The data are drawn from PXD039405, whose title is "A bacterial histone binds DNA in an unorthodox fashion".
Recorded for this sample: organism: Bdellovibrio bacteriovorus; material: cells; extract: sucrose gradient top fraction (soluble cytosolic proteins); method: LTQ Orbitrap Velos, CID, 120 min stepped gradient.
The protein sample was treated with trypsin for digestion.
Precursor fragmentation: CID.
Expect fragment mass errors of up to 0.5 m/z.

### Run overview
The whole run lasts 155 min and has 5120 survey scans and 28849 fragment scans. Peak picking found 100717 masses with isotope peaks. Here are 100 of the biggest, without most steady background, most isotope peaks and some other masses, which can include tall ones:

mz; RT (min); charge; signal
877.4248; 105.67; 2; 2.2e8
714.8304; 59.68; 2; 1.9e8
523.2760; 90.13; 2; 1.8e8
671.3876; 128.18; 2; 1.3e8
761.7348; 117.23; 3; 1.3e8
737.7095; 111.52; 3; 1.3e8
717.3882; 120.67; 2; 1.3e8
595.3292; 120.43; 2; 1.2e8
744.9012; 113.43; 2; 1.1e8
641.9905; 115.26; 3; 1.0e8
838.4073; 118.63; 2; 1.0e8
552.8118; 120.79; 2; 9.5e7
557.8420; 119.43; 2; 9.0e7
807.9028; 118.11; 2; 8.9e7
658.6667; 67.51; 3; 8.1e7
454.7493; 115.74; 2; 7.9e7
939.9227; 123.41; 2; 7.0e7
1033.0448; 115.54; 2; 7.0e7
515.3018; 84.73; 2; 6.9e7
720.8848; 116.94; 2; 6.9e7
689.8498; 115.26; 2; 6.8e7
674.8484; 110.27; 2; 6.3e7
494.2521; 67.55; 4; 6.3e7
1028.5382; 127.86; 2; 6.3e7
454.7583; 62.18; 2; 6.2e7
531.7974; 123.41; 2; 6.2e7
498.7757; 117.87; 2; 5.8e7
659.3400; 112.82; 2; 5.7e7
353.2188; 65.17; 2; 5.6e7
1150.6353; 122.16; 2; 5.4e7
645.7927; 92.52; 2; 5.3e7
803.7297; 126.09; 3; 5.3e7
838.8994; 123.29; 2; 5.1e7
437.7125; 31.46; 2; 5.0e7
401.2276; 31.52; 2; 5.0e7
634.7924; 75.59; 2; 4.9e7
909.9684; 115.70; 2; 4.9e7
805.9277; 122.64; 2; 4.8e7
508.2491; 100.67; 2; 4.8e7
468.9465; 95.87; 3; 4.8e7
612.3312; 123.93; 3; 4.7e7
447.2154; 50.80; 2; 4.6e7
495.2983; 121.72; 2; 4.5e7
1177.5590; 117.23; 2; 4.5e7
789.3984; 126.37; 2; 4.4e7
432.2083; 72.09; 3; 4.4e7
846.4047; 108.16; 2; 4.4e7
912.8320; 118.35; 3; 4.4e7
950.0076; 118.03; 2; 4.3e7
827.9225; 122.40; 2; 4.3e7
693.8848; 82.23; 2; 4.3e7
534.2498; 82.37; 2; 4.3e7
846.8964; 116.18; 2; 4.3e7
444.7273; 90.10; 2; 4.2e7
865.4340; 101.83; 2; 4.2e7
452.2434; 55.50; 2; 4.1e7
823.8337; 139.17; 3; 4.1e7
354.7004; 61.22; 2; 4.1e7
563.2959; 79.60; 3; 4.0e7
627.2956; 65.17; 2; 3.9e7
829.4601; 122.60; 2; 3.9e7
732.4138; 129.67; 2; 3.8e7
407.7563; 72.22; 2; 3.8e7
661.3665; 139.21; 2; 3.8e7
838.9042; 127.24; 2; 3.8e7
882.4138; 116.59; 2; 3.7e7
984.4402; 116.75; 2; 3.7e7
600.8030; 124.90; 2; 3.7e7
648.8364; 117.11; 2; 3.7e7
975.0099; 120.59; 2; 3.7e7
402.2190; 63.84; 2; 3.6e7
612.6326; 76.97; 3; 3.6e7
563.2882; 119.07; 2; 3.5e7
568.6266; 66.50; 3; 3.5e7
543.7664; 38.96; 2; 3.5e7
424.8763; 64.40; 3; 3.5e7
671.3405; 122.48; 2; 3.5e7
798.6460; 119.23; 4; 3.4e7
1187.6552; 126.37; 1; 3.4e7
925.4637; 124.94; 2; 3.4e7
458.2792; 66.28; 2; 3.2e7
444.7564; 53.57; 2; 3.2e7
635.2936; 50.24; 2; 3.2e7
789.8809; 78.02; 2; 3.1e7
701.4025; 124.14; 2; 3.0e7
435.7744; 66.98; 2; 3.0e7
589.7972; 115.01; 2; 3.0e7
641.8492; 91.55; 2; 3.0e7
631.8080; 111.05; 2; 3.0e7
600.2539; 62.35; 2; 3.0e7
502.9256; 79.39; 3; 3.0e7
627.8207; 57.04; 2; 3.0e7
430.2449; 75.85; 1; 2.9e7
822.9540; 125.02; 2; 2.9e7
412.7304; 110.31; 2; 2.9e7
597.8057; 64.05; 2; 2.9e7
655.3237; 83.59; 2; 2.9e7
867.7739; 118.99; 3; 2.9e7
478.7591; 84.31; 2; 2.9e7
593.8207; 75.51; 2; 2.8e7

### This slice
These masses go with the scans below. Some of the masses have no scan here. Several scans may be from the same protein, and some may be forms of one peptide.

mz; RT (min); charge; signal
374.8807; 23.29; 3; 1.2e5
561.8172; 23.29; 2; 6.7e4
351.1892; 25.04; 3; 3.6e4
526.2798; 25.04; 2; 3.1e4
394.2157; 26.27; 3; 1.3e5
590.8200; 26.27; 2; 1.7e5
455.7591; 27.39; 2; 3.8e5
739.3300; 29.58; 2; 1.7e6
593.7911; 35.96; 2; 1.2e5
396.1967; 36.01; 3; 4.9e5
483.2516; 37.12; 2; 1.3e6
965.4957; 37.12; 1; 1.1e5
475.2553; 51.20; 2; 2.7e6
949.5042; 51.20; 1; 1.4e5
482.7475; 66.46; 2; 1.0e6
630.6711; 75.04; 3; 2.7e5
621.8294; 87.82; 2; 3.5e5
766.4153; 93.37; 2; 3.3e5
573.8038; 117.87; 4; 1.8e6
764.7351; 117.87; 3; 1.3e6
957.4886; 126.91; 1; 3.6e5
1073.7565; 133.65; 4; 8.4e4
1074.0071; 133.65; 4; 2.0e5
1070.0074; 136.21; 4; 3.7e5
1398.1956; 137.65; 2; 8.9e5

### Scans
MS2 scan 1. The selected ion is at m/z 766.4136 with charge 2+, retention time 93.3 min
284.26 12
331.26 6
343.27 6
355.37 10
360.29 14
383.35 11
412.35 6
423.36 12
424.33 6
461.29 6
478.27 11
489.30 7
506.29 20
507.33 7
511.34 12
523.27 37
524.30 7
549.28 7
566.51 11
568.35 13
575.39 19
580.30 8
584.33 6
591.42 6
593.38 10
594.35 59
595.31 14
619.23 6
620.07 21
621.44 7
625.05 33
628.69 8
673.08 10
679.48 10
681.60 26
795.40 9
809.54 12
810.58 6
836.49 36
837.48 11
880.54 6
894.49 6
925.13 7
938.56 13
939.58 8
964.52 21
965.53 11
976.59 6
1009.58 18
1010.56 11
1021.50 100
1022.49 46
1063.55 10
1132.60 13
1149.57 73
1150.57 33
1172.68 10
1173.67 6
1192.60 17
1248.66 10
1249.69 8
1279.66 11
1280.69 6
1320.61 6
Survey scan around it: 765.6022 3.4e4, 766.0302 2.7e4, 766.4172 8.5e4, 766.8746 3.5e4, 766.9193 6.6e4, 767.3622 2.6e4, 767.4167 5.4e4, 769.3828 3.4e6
Peptide call: VALVQGQLEAYNAR
Assignment confidence: near certain, 99%
Ion assignments: {"284.26": "b3", "343.27": "y3-NH3", "355.37": "a4", "360.29": "y3", "383.35": "b4", "506.29": "y4-NH3", "507.33": "y4-NH3 iso1", "511.34": "b5", "523.27": "y4", "524.30": "y4 iso1", "566.51": "y10-H2O++", "568.35": "b6", "575.39": "y10++", "594.35": "y5", "595.31": "y5 iso1", "625.05": "y11++", "679.48": "b7-NH3", "681.60": "y12++", "809.54": "b8", "810.58": "b8 iso1", "836.49": "y7", "837.48": "y7 iso1", "938.56": "b9", "939.58": "b9 iso1", "964.52": "y8", "965.53": "y8 iso1", "1009.58": "b10", "1010.56": "b10 iso1", "1021.50": "y9", "1022.49": "y9 iso1", "1132.60": "y10-NH3", "1149.57": "y10", "1150.57": "y10 iso1", "1172.68": "b11", "1173.67": "b11 iso1", "1248.66": "y11", "1249.69": "y11 iso1"}

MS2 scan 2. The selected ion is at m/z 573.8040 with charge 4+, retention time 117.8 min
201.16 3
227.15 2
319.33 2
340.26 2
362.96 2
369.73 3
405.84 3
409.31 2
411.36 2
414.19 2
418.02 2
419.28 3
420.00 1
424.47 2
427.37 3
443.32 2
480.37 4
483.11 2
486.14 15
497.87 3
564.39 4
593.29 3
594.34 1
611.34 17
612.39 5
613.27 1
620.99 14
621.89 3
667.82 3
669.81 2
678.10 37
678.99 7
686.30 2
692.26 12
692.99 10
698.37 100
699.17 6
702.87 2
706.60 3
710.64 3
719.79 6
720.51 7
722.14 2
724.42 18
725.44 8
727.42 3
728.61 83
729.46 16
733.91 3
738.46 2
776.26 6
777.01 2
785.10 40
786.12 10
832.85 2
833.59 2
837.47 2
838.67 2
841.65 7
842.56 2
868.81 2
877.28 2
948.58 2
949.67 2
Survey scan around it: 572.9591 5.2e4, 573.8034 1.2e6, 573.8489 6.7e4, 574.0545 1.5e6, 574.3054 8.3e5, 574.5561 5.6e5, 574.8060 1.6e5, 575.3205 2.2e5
Peptide call: LSPEIAIITNIDSDHLEHFK
Assignment confidence: near certain, 99%
Ion assignments: {"201.16": "b2", "427.37": "b4", "486.14": "y12+++", "593.29": "b6-H2O", "611.34": "b6", "612.39": "b6 iso1", "620.99": "y10++", "678.10": "y11++", "692.26": "y18-H2O+++", "698.37": "y18+++", "724.42": "b7", "725.44": "b7 iso1", "728.61": "y12++", "785.10": "y13++", "841.65": "y14++"}

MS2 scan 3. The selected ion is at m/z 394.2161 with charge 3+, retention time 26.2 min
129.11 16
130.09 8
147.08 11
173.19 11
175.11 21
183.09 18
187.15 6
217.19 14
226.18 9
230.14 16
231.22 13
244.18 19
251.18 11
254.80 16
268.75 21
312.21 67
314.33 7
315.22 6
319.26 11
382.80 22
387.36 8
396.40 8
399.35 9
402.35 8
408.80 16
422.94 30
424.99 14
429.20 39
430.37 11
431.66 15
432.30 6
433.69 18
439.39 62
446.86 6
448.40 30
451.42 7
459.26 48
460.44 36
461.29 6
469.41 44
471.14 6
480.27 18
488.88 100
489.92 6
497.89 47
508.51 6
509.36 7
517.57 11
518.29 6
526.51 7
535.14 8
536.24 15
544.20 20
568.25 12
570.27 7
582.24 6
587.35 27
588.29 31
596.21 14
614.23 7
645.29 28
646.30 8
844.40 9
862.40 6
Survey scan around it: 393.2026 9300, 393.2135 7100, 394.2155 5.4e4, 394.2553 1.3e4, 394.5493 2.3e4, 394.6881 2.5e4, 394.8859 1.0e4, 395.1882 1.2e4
Peptide call: K[Carboxymethyl]VIHTDNAPK
Assignment confidence: likely, 75%
Ion assignments: {"129.11": "y1-H2O", "147.08": "y1", "226.18": "y2-H2O", "244.18": "y2", "268.75": "b4++", "319.26": "b5++", "399.35": "b3", "429.20": "y4", "430.37": "y4 iso1", "433.69": "b7++", "439.39": "y8-H2O++", "448.40": "y8++", "469.41": "b8++", "497.89": "y9++", "536.24": "b4", "544.20": "y5", "645.29": "y6", "646.30": "y6 iso1"}

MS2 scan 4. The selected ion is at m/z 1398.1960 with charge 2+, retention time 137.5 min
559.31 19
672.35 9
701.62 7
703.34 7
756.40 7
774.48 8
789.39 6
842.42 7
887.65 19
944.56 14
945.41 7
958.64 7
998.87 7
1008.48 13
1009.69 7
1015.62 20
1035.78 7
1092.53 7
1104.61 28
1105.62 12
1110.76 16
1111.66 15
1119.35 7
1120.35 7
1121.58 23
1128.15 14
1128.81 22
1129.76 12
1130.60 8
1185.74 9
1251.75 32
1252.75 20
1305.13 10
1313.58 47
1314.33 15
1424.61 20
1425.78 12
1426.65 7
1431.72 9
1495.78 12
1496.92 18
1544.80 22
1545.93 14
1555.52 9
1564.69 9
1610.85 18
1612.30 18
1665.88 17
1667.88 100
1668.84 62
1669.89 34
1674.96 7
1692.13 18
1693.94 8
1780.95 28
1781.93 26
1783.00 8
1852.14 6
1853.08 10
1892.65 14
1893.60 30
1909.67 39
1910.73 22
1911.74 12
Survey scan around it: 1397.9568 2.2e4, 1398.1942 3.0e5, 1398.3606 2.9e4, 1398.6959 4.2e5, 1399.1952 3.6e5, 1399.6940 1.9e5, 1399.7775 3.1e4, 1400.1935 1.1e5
Peptide call: AVGPYSQAIQIGDMLFC[Carbamidomethyl]SGQISIDPK
Assignment confidence: near certain, 99%
Ion assignments: {"559.31": "y5", "672.35": "y6", "703.34": "b7", "756.40": "b8-H2O", "774.48": "b8", "887.65": "b9", "944.56": "y9", "945.41": "y9 iso1", "1015.62": "b10", "1104.61": "y10", "1105.62": "y10 iso1", "1110.76": "b11-H2O", "1128.81": "b11", "1129.76": "b11 iso1", "1185.74": "b12", "1251.75": "y11", "1252.75": "y11 iso1", "1313.58": "y24++", "1431.72": "b14", "1495.78": "y13", "1544.80": "b15", "1545.93": "b15 iso1", "1610.85": "y14", "1667.88": "y15", "1668.84": "y15 iso1", "1674.96": "b16-NH3", "1692.13": "b16", "1780.95": "y16", "1781.93": "y16 iso1", "1852.14": "b17"}

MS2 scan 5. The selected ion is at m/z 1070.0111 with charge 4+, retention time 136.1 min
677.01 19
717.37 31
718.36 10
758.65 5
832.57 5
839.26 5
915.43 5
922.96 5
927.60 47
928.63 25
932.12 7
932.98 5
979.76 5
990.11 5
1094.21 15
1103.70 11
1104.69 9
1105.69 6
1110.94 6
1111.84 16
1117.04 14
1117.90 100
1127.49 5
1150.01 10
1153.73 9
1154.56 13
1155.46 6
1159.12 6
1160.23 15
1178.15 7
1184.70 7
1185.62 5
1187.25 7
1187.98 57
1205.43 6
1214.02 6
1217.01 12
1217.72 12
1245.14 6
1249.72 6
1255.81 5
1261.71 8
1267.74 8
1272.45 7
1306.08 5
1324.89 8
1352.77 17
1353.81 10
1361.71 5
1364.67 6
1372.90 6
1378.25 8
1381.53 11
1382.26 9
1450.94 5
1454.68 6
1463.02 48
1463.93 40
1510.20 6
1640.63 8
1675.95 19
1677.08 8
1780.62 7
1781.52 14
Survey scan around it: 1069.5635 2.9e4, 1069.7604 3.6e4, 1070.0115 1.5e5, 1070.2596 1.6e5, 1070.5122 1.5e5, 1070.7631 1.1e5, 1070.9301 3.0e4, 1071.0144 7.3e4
Peptide call: TQHC[Carbamidomethyl]WHDFTTAFMEADQ[Deamidated]VLLTDIYPAGEAPIPGVTSEK
Assignment confidence: long shot, 30%
Competing matches: TQ[Deamidated]HC[Carbamidomethyl]WHDFTTAFMEADQVLLTDIYPAGEAPIPGVTSEK - long shot, 25%; TQHC[Carbamidomethyl]WHDFTTAFMEADQVLLTDIYPAGEAPIPGVTSEK selected as M+1 - long shot, 20%
Ion assignments (best match): {"677.01": "y14++", "717.37": "y7", "718.36": "y7 iso1", "927.60": "y9", "928.63": "y9 iso1", "979.76": "y19++", "990.11": "b16++", "1094.21": "b28+++", "1117.90": "b29+++", "1127.49": "y11", "1150.01": "y22++ or b30+++", "1184.70": "y12", "1185.62": "y12 iso1", "1187.98": "b31+++", "1217.01": "b20++", "1255.81": "y13", "1267.74": "b21++", "1324.89": "b22++", "1352.77": "y14", "1353.81": "y14 iso1", "1381.53": "b23++", "1463.02": "b24++", "1675.95": "b29++"}

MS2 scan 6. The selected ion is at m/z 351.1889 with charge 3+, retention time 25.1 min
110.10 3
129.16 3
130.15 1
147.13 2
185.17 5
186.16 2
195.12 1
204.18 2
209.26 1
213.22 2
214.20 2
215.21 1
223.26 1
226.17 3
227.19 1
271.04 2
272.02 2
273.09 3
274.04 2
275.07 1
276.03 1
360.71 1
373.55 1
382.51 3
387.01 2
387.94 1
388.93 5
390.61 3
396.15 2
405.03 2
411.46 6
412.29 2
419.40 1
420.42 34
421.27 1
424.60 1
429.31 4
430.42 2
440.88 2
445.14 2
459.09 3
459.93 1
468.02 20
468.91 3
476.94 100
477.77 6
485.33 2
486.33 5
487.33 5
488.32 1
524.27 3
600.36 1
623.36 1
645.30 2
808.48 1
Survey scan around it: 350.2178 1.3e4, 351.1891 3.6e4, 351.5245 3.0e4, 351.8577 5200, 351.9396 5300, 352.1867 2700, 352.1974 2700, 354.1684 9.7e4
Peptide call: VIH[Carbamidomethyl]TDNAPK
Assignment confidence: very likely, 90%
Ion assignments: {"129.16": "y1-H2O", "185.17": "a2", "226.17": "y2-H2O", "420.42": "y7++", "429.31": "y4", "430.42": "y4 iso1", "468.02": "y8-H2O++", "476.94": "y8++"}

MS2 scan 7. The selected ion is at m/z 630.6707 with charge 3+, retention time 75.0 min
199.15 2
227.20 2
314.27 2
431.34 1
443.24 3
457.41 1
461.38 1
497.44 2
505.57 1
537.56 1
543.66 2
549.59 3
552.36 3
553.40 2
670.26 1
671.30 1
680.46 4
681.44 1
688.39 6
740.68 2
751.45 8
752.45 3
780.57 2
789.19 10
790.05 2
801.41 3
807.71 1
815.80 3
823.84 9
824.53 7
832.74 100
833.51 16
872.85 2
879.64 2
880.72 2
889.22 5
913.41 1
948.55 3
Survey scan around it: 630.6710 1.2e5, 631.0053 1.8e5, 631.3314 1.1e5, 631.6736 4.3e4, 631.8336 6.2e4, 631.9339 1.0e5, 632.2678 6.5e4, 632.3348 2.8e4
Peptide call: no reliable match

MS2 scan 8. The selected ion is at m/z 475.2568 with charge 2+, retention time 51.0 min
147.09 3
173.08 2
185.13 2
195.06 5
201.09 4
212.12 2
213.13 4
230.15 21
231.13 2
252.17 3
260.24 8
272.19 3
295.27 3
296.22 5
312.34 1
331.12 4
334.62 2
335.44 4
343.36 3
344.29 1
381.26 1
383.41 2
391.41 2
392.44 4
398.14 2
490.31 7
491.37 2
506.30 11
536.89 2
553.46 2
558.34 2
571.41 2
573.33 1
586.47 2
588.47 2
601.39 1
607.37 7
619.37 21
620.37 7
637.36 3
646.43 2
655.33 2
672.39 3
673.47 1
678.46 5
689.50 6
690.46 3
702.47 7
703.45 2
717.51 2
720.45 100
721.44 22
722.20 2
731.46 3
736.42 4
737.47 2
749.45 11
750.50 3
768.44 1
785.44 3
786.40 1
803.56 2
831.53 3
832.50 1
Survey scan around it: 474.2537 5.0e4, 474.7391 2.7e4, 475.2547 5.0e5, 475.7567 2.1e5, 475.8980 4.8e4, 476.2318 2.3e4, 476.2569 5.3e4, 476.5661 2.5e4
Peptide call: TQTEMVLK
Assignment confidence: near certain, 99%
Ion assignments: {"147.09": "y1", "212.12": "b2-H2O", "213.13": "b2-NH3", "230.15": "b2", "260.24": "y2", "331.12": "b3", "490.31": "y4", "491.37": "y4 iso1", "619.37": "y5", "620.37": "y5 iso1", "672.39": "b6-H2O", "673.47": "b6-H2O iso1", "702.47": "y6-H2O", "720.45": "y6", "721.44": "y6 iso1", "785.44": "b7-H2O", "803.56": "b7", "831.53": "y7-NH3", "832.50": "y7-NH3 iso1"}

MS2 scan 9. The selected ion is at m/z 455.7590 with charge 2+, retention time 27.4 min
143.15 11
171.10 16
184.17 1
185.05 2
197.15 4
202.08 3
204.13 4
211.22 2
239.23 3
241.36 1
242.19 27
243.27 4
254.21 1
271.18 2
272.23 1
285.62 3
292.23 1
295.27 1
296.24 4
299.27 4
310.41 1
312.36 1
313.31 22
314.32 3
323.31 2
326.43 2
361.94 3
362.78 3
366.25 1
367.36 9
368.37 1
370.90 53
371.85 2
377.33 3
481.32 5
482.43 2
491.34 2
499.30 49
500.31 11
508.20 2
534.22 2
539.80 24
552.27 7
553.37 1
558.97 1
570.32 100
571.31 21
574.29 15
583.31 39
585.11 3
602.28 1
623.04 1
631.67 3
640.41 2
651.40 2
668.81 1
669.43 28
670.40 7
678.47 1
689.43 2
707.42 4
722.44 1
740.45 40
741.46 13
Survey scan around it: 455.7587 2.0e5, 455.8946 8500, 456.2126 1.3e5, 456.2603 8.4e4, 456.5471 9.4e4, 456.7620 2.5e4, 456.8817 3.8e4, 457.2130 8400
Peptide call: GIAVAGTHGK
Assignment confidence: near certain, 99%
Ion assignments: {"143.15": "a2", "171.10": "b2", "204.13": "y2", "242.19": "b3", "313.31": "a4", "370.90": "y8++", "481.32": "y5-H2O", "499.30": "y5", "500.31": "y5 iso1", "570.32": "y6", "571.31": "y6 iso1", "669.43": "y7", "670.40": "y7 iso1", "707.42": "b8", "740.45": "y8", "741.46": "y8 iso1"}

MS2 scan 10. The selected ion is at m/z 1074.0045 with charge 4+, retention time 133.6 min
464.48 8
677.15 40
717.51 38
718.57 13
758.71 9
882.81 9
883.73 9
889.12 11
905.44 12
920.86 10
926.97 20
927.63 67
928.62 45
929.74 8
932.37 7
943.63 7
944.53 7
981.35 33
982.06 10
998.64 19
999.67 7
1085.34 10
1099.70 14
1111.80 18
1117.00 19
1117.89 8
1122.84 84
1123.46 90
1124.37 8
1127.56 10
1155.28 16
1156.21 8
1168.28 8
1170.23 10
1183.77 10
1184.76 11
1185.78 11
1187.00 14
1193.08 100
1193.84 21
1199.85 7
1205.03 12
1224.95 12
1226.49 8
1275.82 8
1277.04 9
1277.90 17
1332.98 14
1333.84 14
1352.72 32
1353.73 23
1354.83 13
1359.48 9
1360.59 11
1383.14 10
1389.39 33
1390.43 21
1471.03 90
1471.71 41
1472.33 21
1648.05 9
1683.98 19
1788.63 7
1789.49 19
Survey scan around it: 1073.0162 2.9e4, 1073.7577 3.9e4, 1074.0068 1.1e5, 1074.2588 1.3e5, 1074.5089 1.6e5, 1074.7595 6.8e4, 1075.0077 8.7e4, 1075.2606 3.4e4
Peptide call: TQ[Deamidated]HC[Carbamidomethyl]WHDFTTAFM[Oxidation]EADQVLLTDIYPAGEAPIPGVTSEK
Assignment confidence: toss-up, 55%
Competing matches: TQHC[Carbamidomethyl]WHDFTTAFM[Oxidation]EADQ[Deamidated]VLLTDIYPAGEAPIPGVTSEK - long shot, 25%
Ion assignments (best match): {"677.15": "y14++", "717.51": "y7", "718.57": "y7 iso1", "905.44": "b14++", "926.97": "b23+++", "927.63": "y9", "928.62": "y9 iso1", "981.35": "b24+++", "998.64": "y10", "999.67": "y10 iso1", "1127.56": "y11", "1155.28": "b30+++", "1184.76": "y12", "1193.08": "b31+++", "1224.95": "b20++", "1275.82": "b21++", "1332.98": "b22++", "1352.72": "y14", "1353.73": "y14 iso1", "1383.14": "b37+++", "1389.39": "b23++", "1471.03": "b24++", "1683.98": "b29++"}

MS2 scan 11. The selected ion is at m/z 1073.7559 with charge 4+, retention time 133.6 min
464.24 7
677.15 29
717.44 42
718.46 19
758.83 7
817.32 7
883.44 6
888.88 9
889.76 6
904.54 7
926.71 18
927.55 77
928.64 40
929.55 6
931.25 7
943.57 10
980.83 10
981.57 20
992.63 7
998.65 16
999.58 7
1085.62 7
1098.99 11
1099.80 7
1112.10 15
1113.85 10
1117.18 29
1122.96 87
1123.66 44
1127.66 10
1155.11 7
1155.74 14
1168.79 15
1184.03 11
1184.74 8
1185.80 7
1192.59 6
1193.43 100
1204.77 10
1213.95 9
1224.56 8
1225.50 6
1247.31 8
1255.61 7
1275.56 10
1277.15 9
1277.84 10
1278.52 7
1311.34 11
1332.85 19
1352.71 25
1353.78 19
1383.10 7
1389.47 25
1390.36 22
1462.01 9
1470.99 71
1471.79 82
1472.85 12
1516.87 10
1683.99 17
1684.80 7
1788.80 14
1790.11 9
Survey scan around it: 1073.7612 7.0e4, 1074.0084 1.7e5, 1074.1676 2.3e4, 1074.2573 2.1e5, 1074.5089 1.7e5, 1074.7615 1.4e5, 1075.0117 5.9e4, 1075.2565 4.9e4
Peptide call: TQHC[Carbamidomethyl]WHDFTTAFM[Oxidation]EADQVLLTDIYPAGEAPIPGVTSEK
Assignment confidence: near certain, 99%
Ion assignments: {"464.24": "y4", "677.15": "y14++", "717.44": "y7", "718.46": "y7 iso1", "888.88": "b22+++", "926.71": "b23+++", "927.55": "y9", "928.64": "y9 iso1", "980.83": "b24+++", "981.57": "y10-NH3", "998.65": "y10", "999.58": "y10 iso1", "1085.62": "y21++", "1098.99": "b28+++", "1122.96": "b29+++", "1127.66": "y11", "1184.74": "y12", "1185.80": "y12 iso1", "1192.59": "b31+++", "1224.56": "b20++", "1255.61": "y13", "1275.56": "b21++", "1277.15": "b34+++", "1332.85": "b22++", "1352.71": "y14", "1353.78": "y14 iso1", "1389.47": "b23++", "1470.99": "b24++", "1788.80": "b31++"}

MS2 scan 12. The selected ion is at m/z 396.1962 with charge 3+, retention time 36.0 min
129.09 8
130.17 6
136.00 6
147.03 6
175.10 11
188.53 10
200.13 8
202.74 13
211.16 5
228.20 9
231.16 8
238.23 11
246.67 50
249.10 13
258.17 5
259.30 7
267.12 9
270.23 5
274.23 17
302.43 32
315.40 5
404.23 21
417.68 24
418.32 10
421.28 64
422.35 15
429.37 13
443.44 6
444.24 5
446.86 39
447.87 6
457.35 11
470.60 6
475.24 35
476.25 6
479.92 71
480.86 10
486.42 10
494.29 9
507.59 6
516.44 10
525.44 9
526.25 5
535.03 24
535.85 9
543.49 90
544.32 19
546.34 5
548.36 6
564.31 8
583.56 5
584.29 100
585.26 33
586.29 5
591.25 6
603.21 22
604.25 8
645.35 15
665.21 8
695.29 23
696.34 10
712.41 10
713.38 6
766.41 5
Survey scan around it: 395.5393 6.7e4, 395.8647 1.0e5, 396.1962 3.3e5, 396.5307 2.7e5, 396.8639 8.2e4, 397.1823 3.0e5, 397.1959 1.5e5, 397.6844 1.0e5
Peptide call: HEHAQYFVR
Assignment confidence: near certain, 99%
Ion assignments: {"175.10": "y1", "202.74": "b3++", "211.16": "y3++", "238.23": "b4++", "249.10": "b2-H2O", "267.12": "b2", "274.23": "y2", "302.43": "b5++", "404.23": "b3", "421.28": "y3", "422.35": "y3 iso1", "457.35": "b7++", "475.24": "b4", "476.25": "b4 iso1", "516.44": "y8-H2O++", "525.44": "y8++", "584.29": "y4", "585.26": "y4 iso1", "603.21": "b5", "604.25": "b5 iso1", "712.41": "y5", "713.38": "y5 iso1"}

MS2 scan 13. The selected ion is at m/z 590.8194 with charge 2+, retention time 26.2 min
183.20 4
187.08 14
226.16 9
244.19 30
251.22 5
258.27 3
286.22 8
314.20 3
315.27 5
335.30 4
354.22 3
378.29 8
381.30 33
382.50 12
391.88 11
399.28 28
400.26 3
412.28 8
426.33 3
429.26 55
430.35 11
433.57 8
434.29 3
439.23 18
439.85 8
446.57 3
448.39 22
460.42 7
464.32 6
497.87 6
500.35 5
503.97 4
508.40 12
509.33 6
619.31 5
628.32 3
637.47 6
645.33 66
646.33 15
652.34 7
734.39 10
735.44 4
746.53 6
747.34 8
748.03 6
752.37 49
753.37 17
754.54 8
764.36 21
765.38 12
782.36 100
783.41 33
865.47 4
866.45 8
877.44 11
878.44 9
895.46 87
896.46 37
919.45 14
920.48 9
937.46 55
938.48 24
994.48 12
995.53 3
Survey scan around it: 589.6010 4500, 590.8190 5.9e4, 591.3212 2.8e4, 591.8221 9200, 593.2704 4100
Peptide call: K[Carboxymethyl]VIHTDNAPK
Assignment confidence: likely, 75%
Ion assignments: {"226.16": "y2-H2O", "244.19": "y2", "258.27": "a2", "286.22": "b2", "315.27": "y3", "381.30": "b3-H2O", "382.50": "b3-H2O iso1", "391.88": "y7++", "399.28": "b3", "400.26": "b3 iso1", "412.28": "y4-NH3", "429.26": "y4", "430.35": "y4 iso1", "439.23": "y8-H2O++", "448.39": "y8++", "497.87": "y9++", "508.40": "a4", "619.31": "b5-H2O", "628.32": "y6-NH3", "637.47": "b5", "645.33": "y6", "646.33": "y6 iso1", "734.39": "b6-H2O", "752.37": "b6", "753.37": "b6 iso1", "764.36": "y7-H2O", "782.36": "y7", "783.41": "y7 iso1", "866.45": "b7", "877.44": "y8-H2O", "895.46": "y8", "896.46": "y8 iso1", "919.45": "b8-H2O", "937.46": "b8", "938.48": "b8 iso1", "994.48": "y9", "995.53": "y9 iso1"}

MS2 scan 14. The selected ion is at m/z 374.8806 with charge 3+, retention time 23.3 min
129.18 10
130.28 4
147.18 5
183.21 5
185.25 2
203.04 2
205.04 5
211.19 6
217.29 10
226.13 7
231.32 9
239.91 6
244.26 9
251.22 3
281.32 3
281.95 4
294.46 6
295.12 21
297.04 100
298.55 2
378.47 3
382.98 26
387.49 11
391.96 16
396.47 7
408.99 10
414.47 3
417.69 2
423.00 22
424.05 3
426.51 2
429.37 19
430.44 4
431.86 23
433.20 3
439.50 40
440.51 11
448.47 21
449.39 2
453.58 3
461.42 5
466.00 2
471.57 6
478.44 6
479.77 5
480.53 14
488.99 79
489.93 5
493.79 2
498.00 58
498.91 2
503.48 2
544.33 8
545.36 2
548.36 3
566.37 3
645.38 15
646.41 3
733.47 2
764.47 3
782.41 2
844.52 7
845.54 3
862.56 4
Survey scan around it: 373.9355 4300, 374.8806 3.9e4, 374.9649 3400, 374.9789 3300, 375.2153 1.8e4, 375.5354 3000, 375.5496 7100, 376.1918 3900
Peptide call: KVIHTDNAPK
Assignment confidence: near certain, 99%
Ion assignments: {"129.18": "y1-H2O", "147.18": "y1", "211.19": "b2-NH3", "244.26": "y2", "382.98": "y7-H2O++", "391.96": "y7++", "429.37": "y4", "430.44": "y4 iso1", "448.47": "y8++", "478.44": "b4", "488.99": "b9++", "498.00": "y9++", "544.33": "y5", "545.36": "y5 iso1", "645.38": "y6", "646.41": "y6 iso1", "782.41": "y7"}

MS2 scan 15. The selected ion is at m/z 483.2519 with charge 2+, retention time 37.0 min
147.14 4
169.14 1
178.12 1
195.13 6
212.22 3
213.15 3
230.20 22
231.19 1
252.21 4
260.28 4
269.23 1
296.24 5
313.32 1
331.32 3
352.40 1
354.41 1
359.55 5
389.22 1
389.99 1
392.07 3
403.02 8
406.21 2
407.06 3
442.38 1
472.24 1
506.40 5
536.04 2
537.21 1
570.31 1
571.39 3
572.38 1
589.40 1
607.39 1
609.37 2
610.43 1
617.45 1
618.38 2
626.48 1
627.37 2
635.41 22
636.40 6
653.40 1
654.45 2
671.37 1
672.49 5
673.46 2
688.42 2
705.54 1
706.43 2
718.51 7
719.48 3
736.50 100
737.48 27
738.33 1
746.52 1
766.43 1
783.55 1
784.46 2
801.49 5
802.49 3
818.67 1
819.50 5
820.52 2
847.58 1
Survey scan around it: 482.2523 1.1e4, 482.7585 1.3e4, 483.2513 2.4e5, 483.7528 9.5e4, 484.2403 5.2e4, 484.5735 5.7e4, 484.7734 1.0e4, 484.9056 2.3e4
Compared with scan 8, the neutral mass is about 15.99 Da heavier. Shared peaks include scan 8's b2, b3, y1 and y2. Moved by the same mass: scan 8's b7 to 819.50, y4 to 506.40, y5 to 635.41, y6 to 736.50.
Peptide call: TQTEM[Oxidation]VLK
Assignment confidence: near certain, 99%
Ion assignments: {"147.14": "y1", "212.22": "b2-H2O", "213.15": "b2-NH3", "230.20": "b2", "260.28": "y2", "331.32": "b3", "506.40": "y4", "635.41": "y5", "636.40": "y5 iso1", "688.42": "b6-H2O", "706.43": "b6", "718.51": "y6-H2O", "736.50": "y6", "737.48": "y6 iso1", "801.49": "b7-H2O", "819.50": "b7", "820.52": "b7 iso1"}

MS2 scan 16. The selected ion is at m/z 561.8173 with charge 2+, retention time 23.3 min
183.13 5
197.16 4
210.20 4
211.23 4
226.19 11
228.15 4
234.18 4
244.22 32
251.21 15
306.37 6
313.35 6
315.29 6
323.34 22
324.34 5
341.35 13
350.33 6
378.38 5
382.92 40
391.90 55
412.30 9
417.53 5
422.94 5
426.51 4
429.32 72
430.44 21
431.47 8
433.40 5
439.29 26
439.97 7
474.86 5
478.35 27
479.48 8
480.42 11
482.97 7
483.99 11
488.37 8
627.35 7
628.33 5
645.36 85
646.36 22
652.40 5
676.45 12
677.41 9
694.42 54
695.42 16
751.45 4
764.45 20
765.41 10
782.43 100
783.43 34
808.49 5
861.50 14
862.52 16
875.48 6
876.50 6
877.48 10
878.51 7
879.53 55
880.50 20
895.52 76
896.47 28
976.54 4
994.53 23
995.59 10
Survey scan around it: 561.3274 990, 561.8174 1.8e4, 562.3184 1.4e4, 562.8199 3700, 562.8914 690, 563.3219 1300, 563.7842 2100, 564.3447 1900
Same neutral mass as scan 14, at another charge and at about the same time. Recurring here: scan 14's b4, y2, y4, y6, y7 and y7++.
Peptide call: KVIHTDNAPK
Assignment confidence: near certain, 99%
Ion assignments: {"210.20": "b2-H2O", "226.19": "y2-H2O", "228.15": "b2", "244.22": "y2", "313.35": "a3", "315.29": "y3", "323.34": "b3-H2O", "341.35": "b3", "382.92": "y7-H2O++", "391.90": "y7++", "412.30": "y4-NH3", "429.32": "y4", "430.44": "y4 iso1", "439.29": "y8-H2O++", "478.35": "b4", "479.48": "b4 iso1", "627.35": "y6-H2O", "645.36": "y6", "646.36": "y6 iso1", "676.45": "b6-H2O", "694.42": "b6", "695.42": "b6 iso1", "764.45": "y7-H2O", "782.43": "y7", "783.43": "y7 iso1", "808.49": "b7", "861.50": "b8-H2O", "862.52": "b8-NH3", "877.48": "y8-H2O", "879.53": "b8", "880.50": "b8 iso1", "895.52": "y8", "896.47": "y8 iso1", "994.53": "y9", "995.59": "y9 iso1"}

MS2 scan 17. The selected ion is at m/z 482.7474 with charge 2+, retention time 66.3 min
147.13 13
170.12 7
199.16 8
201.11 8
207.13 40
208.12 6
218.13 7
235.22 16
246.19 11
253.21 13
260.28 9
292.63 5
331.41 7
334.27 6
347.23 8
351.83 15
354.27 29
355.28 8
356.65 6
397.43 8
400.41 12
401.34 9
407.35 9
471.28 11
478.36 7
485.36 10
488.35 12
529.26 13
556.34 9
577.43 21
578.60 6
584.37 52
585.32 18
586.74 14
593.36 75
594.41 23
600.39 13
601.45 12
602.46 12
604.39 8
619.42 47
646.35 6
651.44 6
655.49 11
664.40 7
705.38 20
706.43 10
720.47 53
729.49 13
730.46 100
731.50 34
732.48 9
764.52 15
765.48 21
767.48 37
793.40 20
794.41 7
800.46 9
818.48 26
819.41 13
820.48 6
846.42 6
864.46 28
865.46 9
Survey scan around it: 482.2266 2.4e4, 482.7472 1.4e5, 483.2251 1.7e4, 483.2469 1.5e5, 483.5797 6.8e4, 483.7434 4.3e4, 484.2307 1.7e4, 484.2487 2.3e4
Peptide call: SFHDFALK
Assignment confidence: near certain, 99%
Ion assignments: {"147.13": "y1", "207.13": "a2", "218.13": "b2-NH3", "235.22": "b2", "260.28": "y2", "331.41": "y3", "354.27": "b3-H2O", "355.28": "b3-H2O iso1", "478.36": "y4", "593.36": "y5", "594.41": "y5 iso1", "705.38": "b6", "706.43": "b6 iso1", "730.46": "y6", "731.50": "y6 iso1", "800.46": "b7-H2O", "818.48": "b7", "819.41": "b7 iso1"}

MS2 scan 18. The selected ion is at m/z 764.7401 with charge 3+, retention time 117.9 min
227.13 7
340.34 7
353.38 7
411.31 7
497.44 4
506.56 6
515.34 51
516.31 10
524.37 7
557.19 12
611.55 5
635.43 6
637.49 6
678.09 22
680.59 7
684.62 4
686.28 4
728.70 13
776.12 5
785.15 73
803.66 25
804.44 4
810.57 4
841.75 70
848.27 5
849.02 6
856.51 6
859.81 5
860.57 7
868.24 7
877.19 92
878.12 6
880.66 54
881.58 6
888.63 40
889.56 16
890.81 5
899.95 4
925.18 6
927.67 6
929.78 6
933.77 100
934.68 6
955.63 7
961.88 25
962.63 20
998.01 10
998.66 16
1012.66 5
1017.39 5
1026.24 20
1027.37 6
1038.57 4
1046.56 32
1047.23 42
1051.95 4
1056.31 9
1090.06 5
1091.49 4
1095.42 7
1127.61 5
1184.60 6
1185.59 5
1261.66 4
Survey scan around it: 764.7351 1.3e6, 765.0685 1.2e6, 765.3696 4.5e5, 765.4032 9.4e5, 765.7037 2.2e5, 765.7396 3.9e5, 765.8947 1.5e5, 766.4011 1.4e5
The same neutral mass as scan 2, at another charge and at about the same time. Recurring here: that scan's y11++, y12++, y13++ and y14++.
Peptide call: LSPEIAIITNIDSDHLEHFK
Assignment confidence: near certain, 99%
Ion assignments: {"678.09": "y11++", "684.62": "b13++", "728.70": "y12++", "785.15": "y13++", "841.75": "y14++", "877.19": "y15++", "933.77": "y16++", "998.01": "y17++", "1012.66": "y8", "1046.56": "y18++", "1090.06": "y19++", "1127.61": "y9"}

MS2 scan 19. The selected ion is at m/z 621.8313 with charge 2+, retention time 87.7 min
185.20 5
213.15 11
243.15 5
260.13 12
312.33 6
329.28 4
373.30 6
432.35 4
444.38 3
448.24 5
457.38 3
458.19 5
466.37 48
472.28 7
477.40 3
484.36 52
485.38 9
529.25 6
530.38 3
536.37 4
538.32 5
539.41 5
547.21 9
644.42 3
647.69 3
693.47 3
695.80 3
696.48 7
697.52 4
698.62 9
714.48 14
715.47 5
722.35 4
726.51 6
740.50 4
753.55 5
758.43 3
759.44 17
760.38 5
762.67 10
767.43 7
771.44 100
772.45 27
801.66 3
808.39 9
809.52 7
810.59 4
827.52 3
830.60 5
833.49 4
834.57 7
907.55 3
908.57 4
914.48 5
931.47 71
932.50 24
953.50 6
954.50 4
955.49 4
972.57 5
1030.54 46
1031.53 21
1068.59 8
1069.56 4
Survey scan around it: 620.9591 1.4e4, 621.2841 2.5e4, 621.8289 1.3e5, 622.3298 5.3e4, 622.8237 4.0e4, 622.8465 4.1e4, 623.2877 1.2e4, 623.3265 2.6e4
Peptide call: VIVC[Carbamidomethyl]GDDPLVR
Assignment confidence: very likely, 85%
Competing matches: VIVC[Carbamidomethyl]GDDPIVR - long shot, 15%
Ion assignments (best match): {"185.20": "a2", "213.15": "b2", "312.33": "b3", "444.38": "a4", "466.37": "y4-H2O or y8++", "472.28": "b4", "484.36": "y4", "485.38": "y4 iso1", "529.25": "b5", "644.42": "b6", "696.48": "y6-H2O", "697.52": "y6-H2O iso1", "714.48": "y6", "715.47": "y6 iso1", "759.44": "b7", "760.38": "b7 iso1", "771.44": "y7", "772.45": "y7 iso1", "914.48": "y8-NH3", "931.47": "y8", "932.50": "y8 iso1", "1030.54": "y9", "1031.53": "y9 iso1", "1068.59": "b10", "1069.56": "b10 iso1"}

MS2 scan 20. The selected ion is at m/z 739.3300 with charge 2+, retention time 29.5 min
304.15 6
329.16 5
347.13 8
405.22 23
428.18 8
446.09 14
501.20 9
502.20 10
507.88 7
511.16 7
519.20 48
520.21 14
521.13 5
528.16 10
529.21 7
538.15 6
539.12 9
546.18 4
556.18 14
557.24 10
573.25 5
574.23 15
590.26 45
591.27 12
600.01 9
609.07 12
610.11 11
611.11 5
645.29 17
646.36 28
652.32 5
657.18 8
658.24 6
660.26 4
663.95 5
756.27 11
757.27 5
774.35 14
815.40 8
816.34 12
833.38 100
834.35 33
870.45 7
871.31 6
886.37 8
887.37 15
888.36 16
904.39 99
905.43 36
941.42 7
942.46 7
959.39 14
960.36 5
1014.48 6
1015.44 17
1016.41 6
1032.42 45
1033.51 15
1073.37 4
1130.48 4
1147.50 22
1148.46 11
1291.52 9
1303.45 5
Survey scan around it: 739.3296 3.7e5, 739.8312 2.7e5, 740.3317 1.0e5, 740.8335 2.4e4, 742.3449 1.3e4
Peptide call: VSGSDQAENANTER
Assignment confidence: near certain, 99%
Ion assignments: {"304.15": "y2", "405.22": "y3", "428.18": "b5-H2O", "446.09": "b5", "501.20": "y4-H2O", "502.20": "y4-NH3", "519.20": "y4", "520.21": "y4 iso1", "546.18": "a6", "556.18": "b6-H2O", "573.25": "y5-NH3", "574.23": "b6", "590.26": "y5", "591.27": "y5 iso1", "645.29": "b7", "646.36": "y12++", "756.27": "b8-H2O", "774.35": "b8", "815.40": "y7-H2O", "816.34": "y7-NH3", "833.38": "y7", "834.35": "y7 iso1", "870.45": "b9-H2O", "886.37": "y8-H2O", "887.37": "y8-NH3", "888.36": "b9", "904.39": "y8", "905.43": "y8 iso1", "941.42": "b10-H2O", "942.46": "b10-NH3", "959.39": "b10", "960.36": "b10 iso1", "1014.48": "y9-H2O", "1015.44": "y9-NH3", "1016.41": "y9-NH3 iso1", "1032.42": "y9", "1033.51": "y9 iso1", "1073.37": "b11", "1130.48": "y10-NH3", "1147.50": "y10", "1148.46": "y10 iso1", "1291.52": "y12", "1303.45": "b13"}

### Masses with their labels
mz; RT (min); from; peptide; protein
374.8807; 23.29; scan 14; KVIHTDNAPK; tdcF
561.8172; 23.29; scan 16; KVIHTDNAPK; tdcF
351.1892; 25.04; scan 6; VIH[Carbamidomethyl]TDNAPK; tdcF
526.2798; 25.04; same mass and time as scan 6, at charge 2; VIH[Carbamidomethyl]TDNAPK; tdcF
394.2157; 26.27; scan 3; K[Carboxymethyl]VIHTDNAPK (uncertain); tdcF, if the peptide is right
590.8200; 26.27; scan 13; K[Carboxymethyl]VIHTDNAPK (uncertain); tdcF, if the peptide is right
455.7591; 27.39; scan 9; GIAVAGTHGK; murC
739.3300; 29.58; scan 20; VSGSDQAENANTER; murC
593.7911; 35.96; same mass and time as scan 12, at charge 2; HEHAQYFVR; murC
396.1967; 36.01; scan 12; HEHAQYFVR; murC
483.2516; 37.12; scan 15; TQTEM[Oxidation]VLK; tdcF
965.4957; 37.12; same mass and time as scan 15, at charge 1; TQTEM[Oxidation]VLK; tdcF
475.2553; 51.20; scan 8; TQTEMVLK; tdcF
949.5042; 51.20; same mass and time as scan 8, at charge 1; TQTEMVLK; tdcF
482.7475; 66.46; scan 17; SFHDFALK; murC
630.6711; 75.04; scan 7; unknown; -
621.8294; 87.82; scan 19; VIVC[Carbamidomethyl]GDDPLVR; murC
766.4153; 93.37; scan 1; VALVQGQLEAYNAR; Putative steroid delta-isomerase domain protein (Q6MQX3)
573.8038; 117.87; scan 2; LSPEIAIITNIDSDHLEHFK; murC
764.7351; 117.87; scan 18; LSPEIAIITNIDSDHLEHFK; murC
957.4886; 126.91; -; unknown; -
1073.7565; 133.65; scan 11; TQHC[Carbamidomethyl]WHDFTTAFM[Oxidation]EADQVLLTDIYPAGEAPIPGVTSEK; murC
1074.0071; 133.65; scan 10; TQ[Deamidated]HC[Carbamidomethyl]WHDFTTAFM[Oxidation]EADQVLLTDIYPAGEAPIPGVTSEK (uncertain); murC, if the peptide is right
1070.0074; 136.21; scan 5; TQHC[Carbamidomethyl]WHDFTTAFMEADQ[Deamidated]VLLTDIYPAGEAPIPGVTSEK (only a guess); murC, if the peptide is right
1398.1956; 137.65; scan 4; AVGPYSQAIQIGDMLFC[Carbamidomethyl]SGQISIDPK; tdcF

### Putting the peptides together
- Scans 2, 9, 11, 12, 17, 18, 19 and 20: 7 peptides of UDP-N-acetylmuramate--L-alanine ligase (murC, P61676). These scans cover residues 32-45, 107-116, 171-190, 198-205, 212-222, 364-401 and 408-416 of its 453 residues. Scans 5 and 10 may belong here too.
- Scans 4, 6, 8, 14, 15 and 16: 4 peptides of Putative translation initiation inhibitor (tdcF, Q6MM76). These scans cover residues 3-38 and 49-56 of its 125 residues. Scans 3 and 13 may belong here too.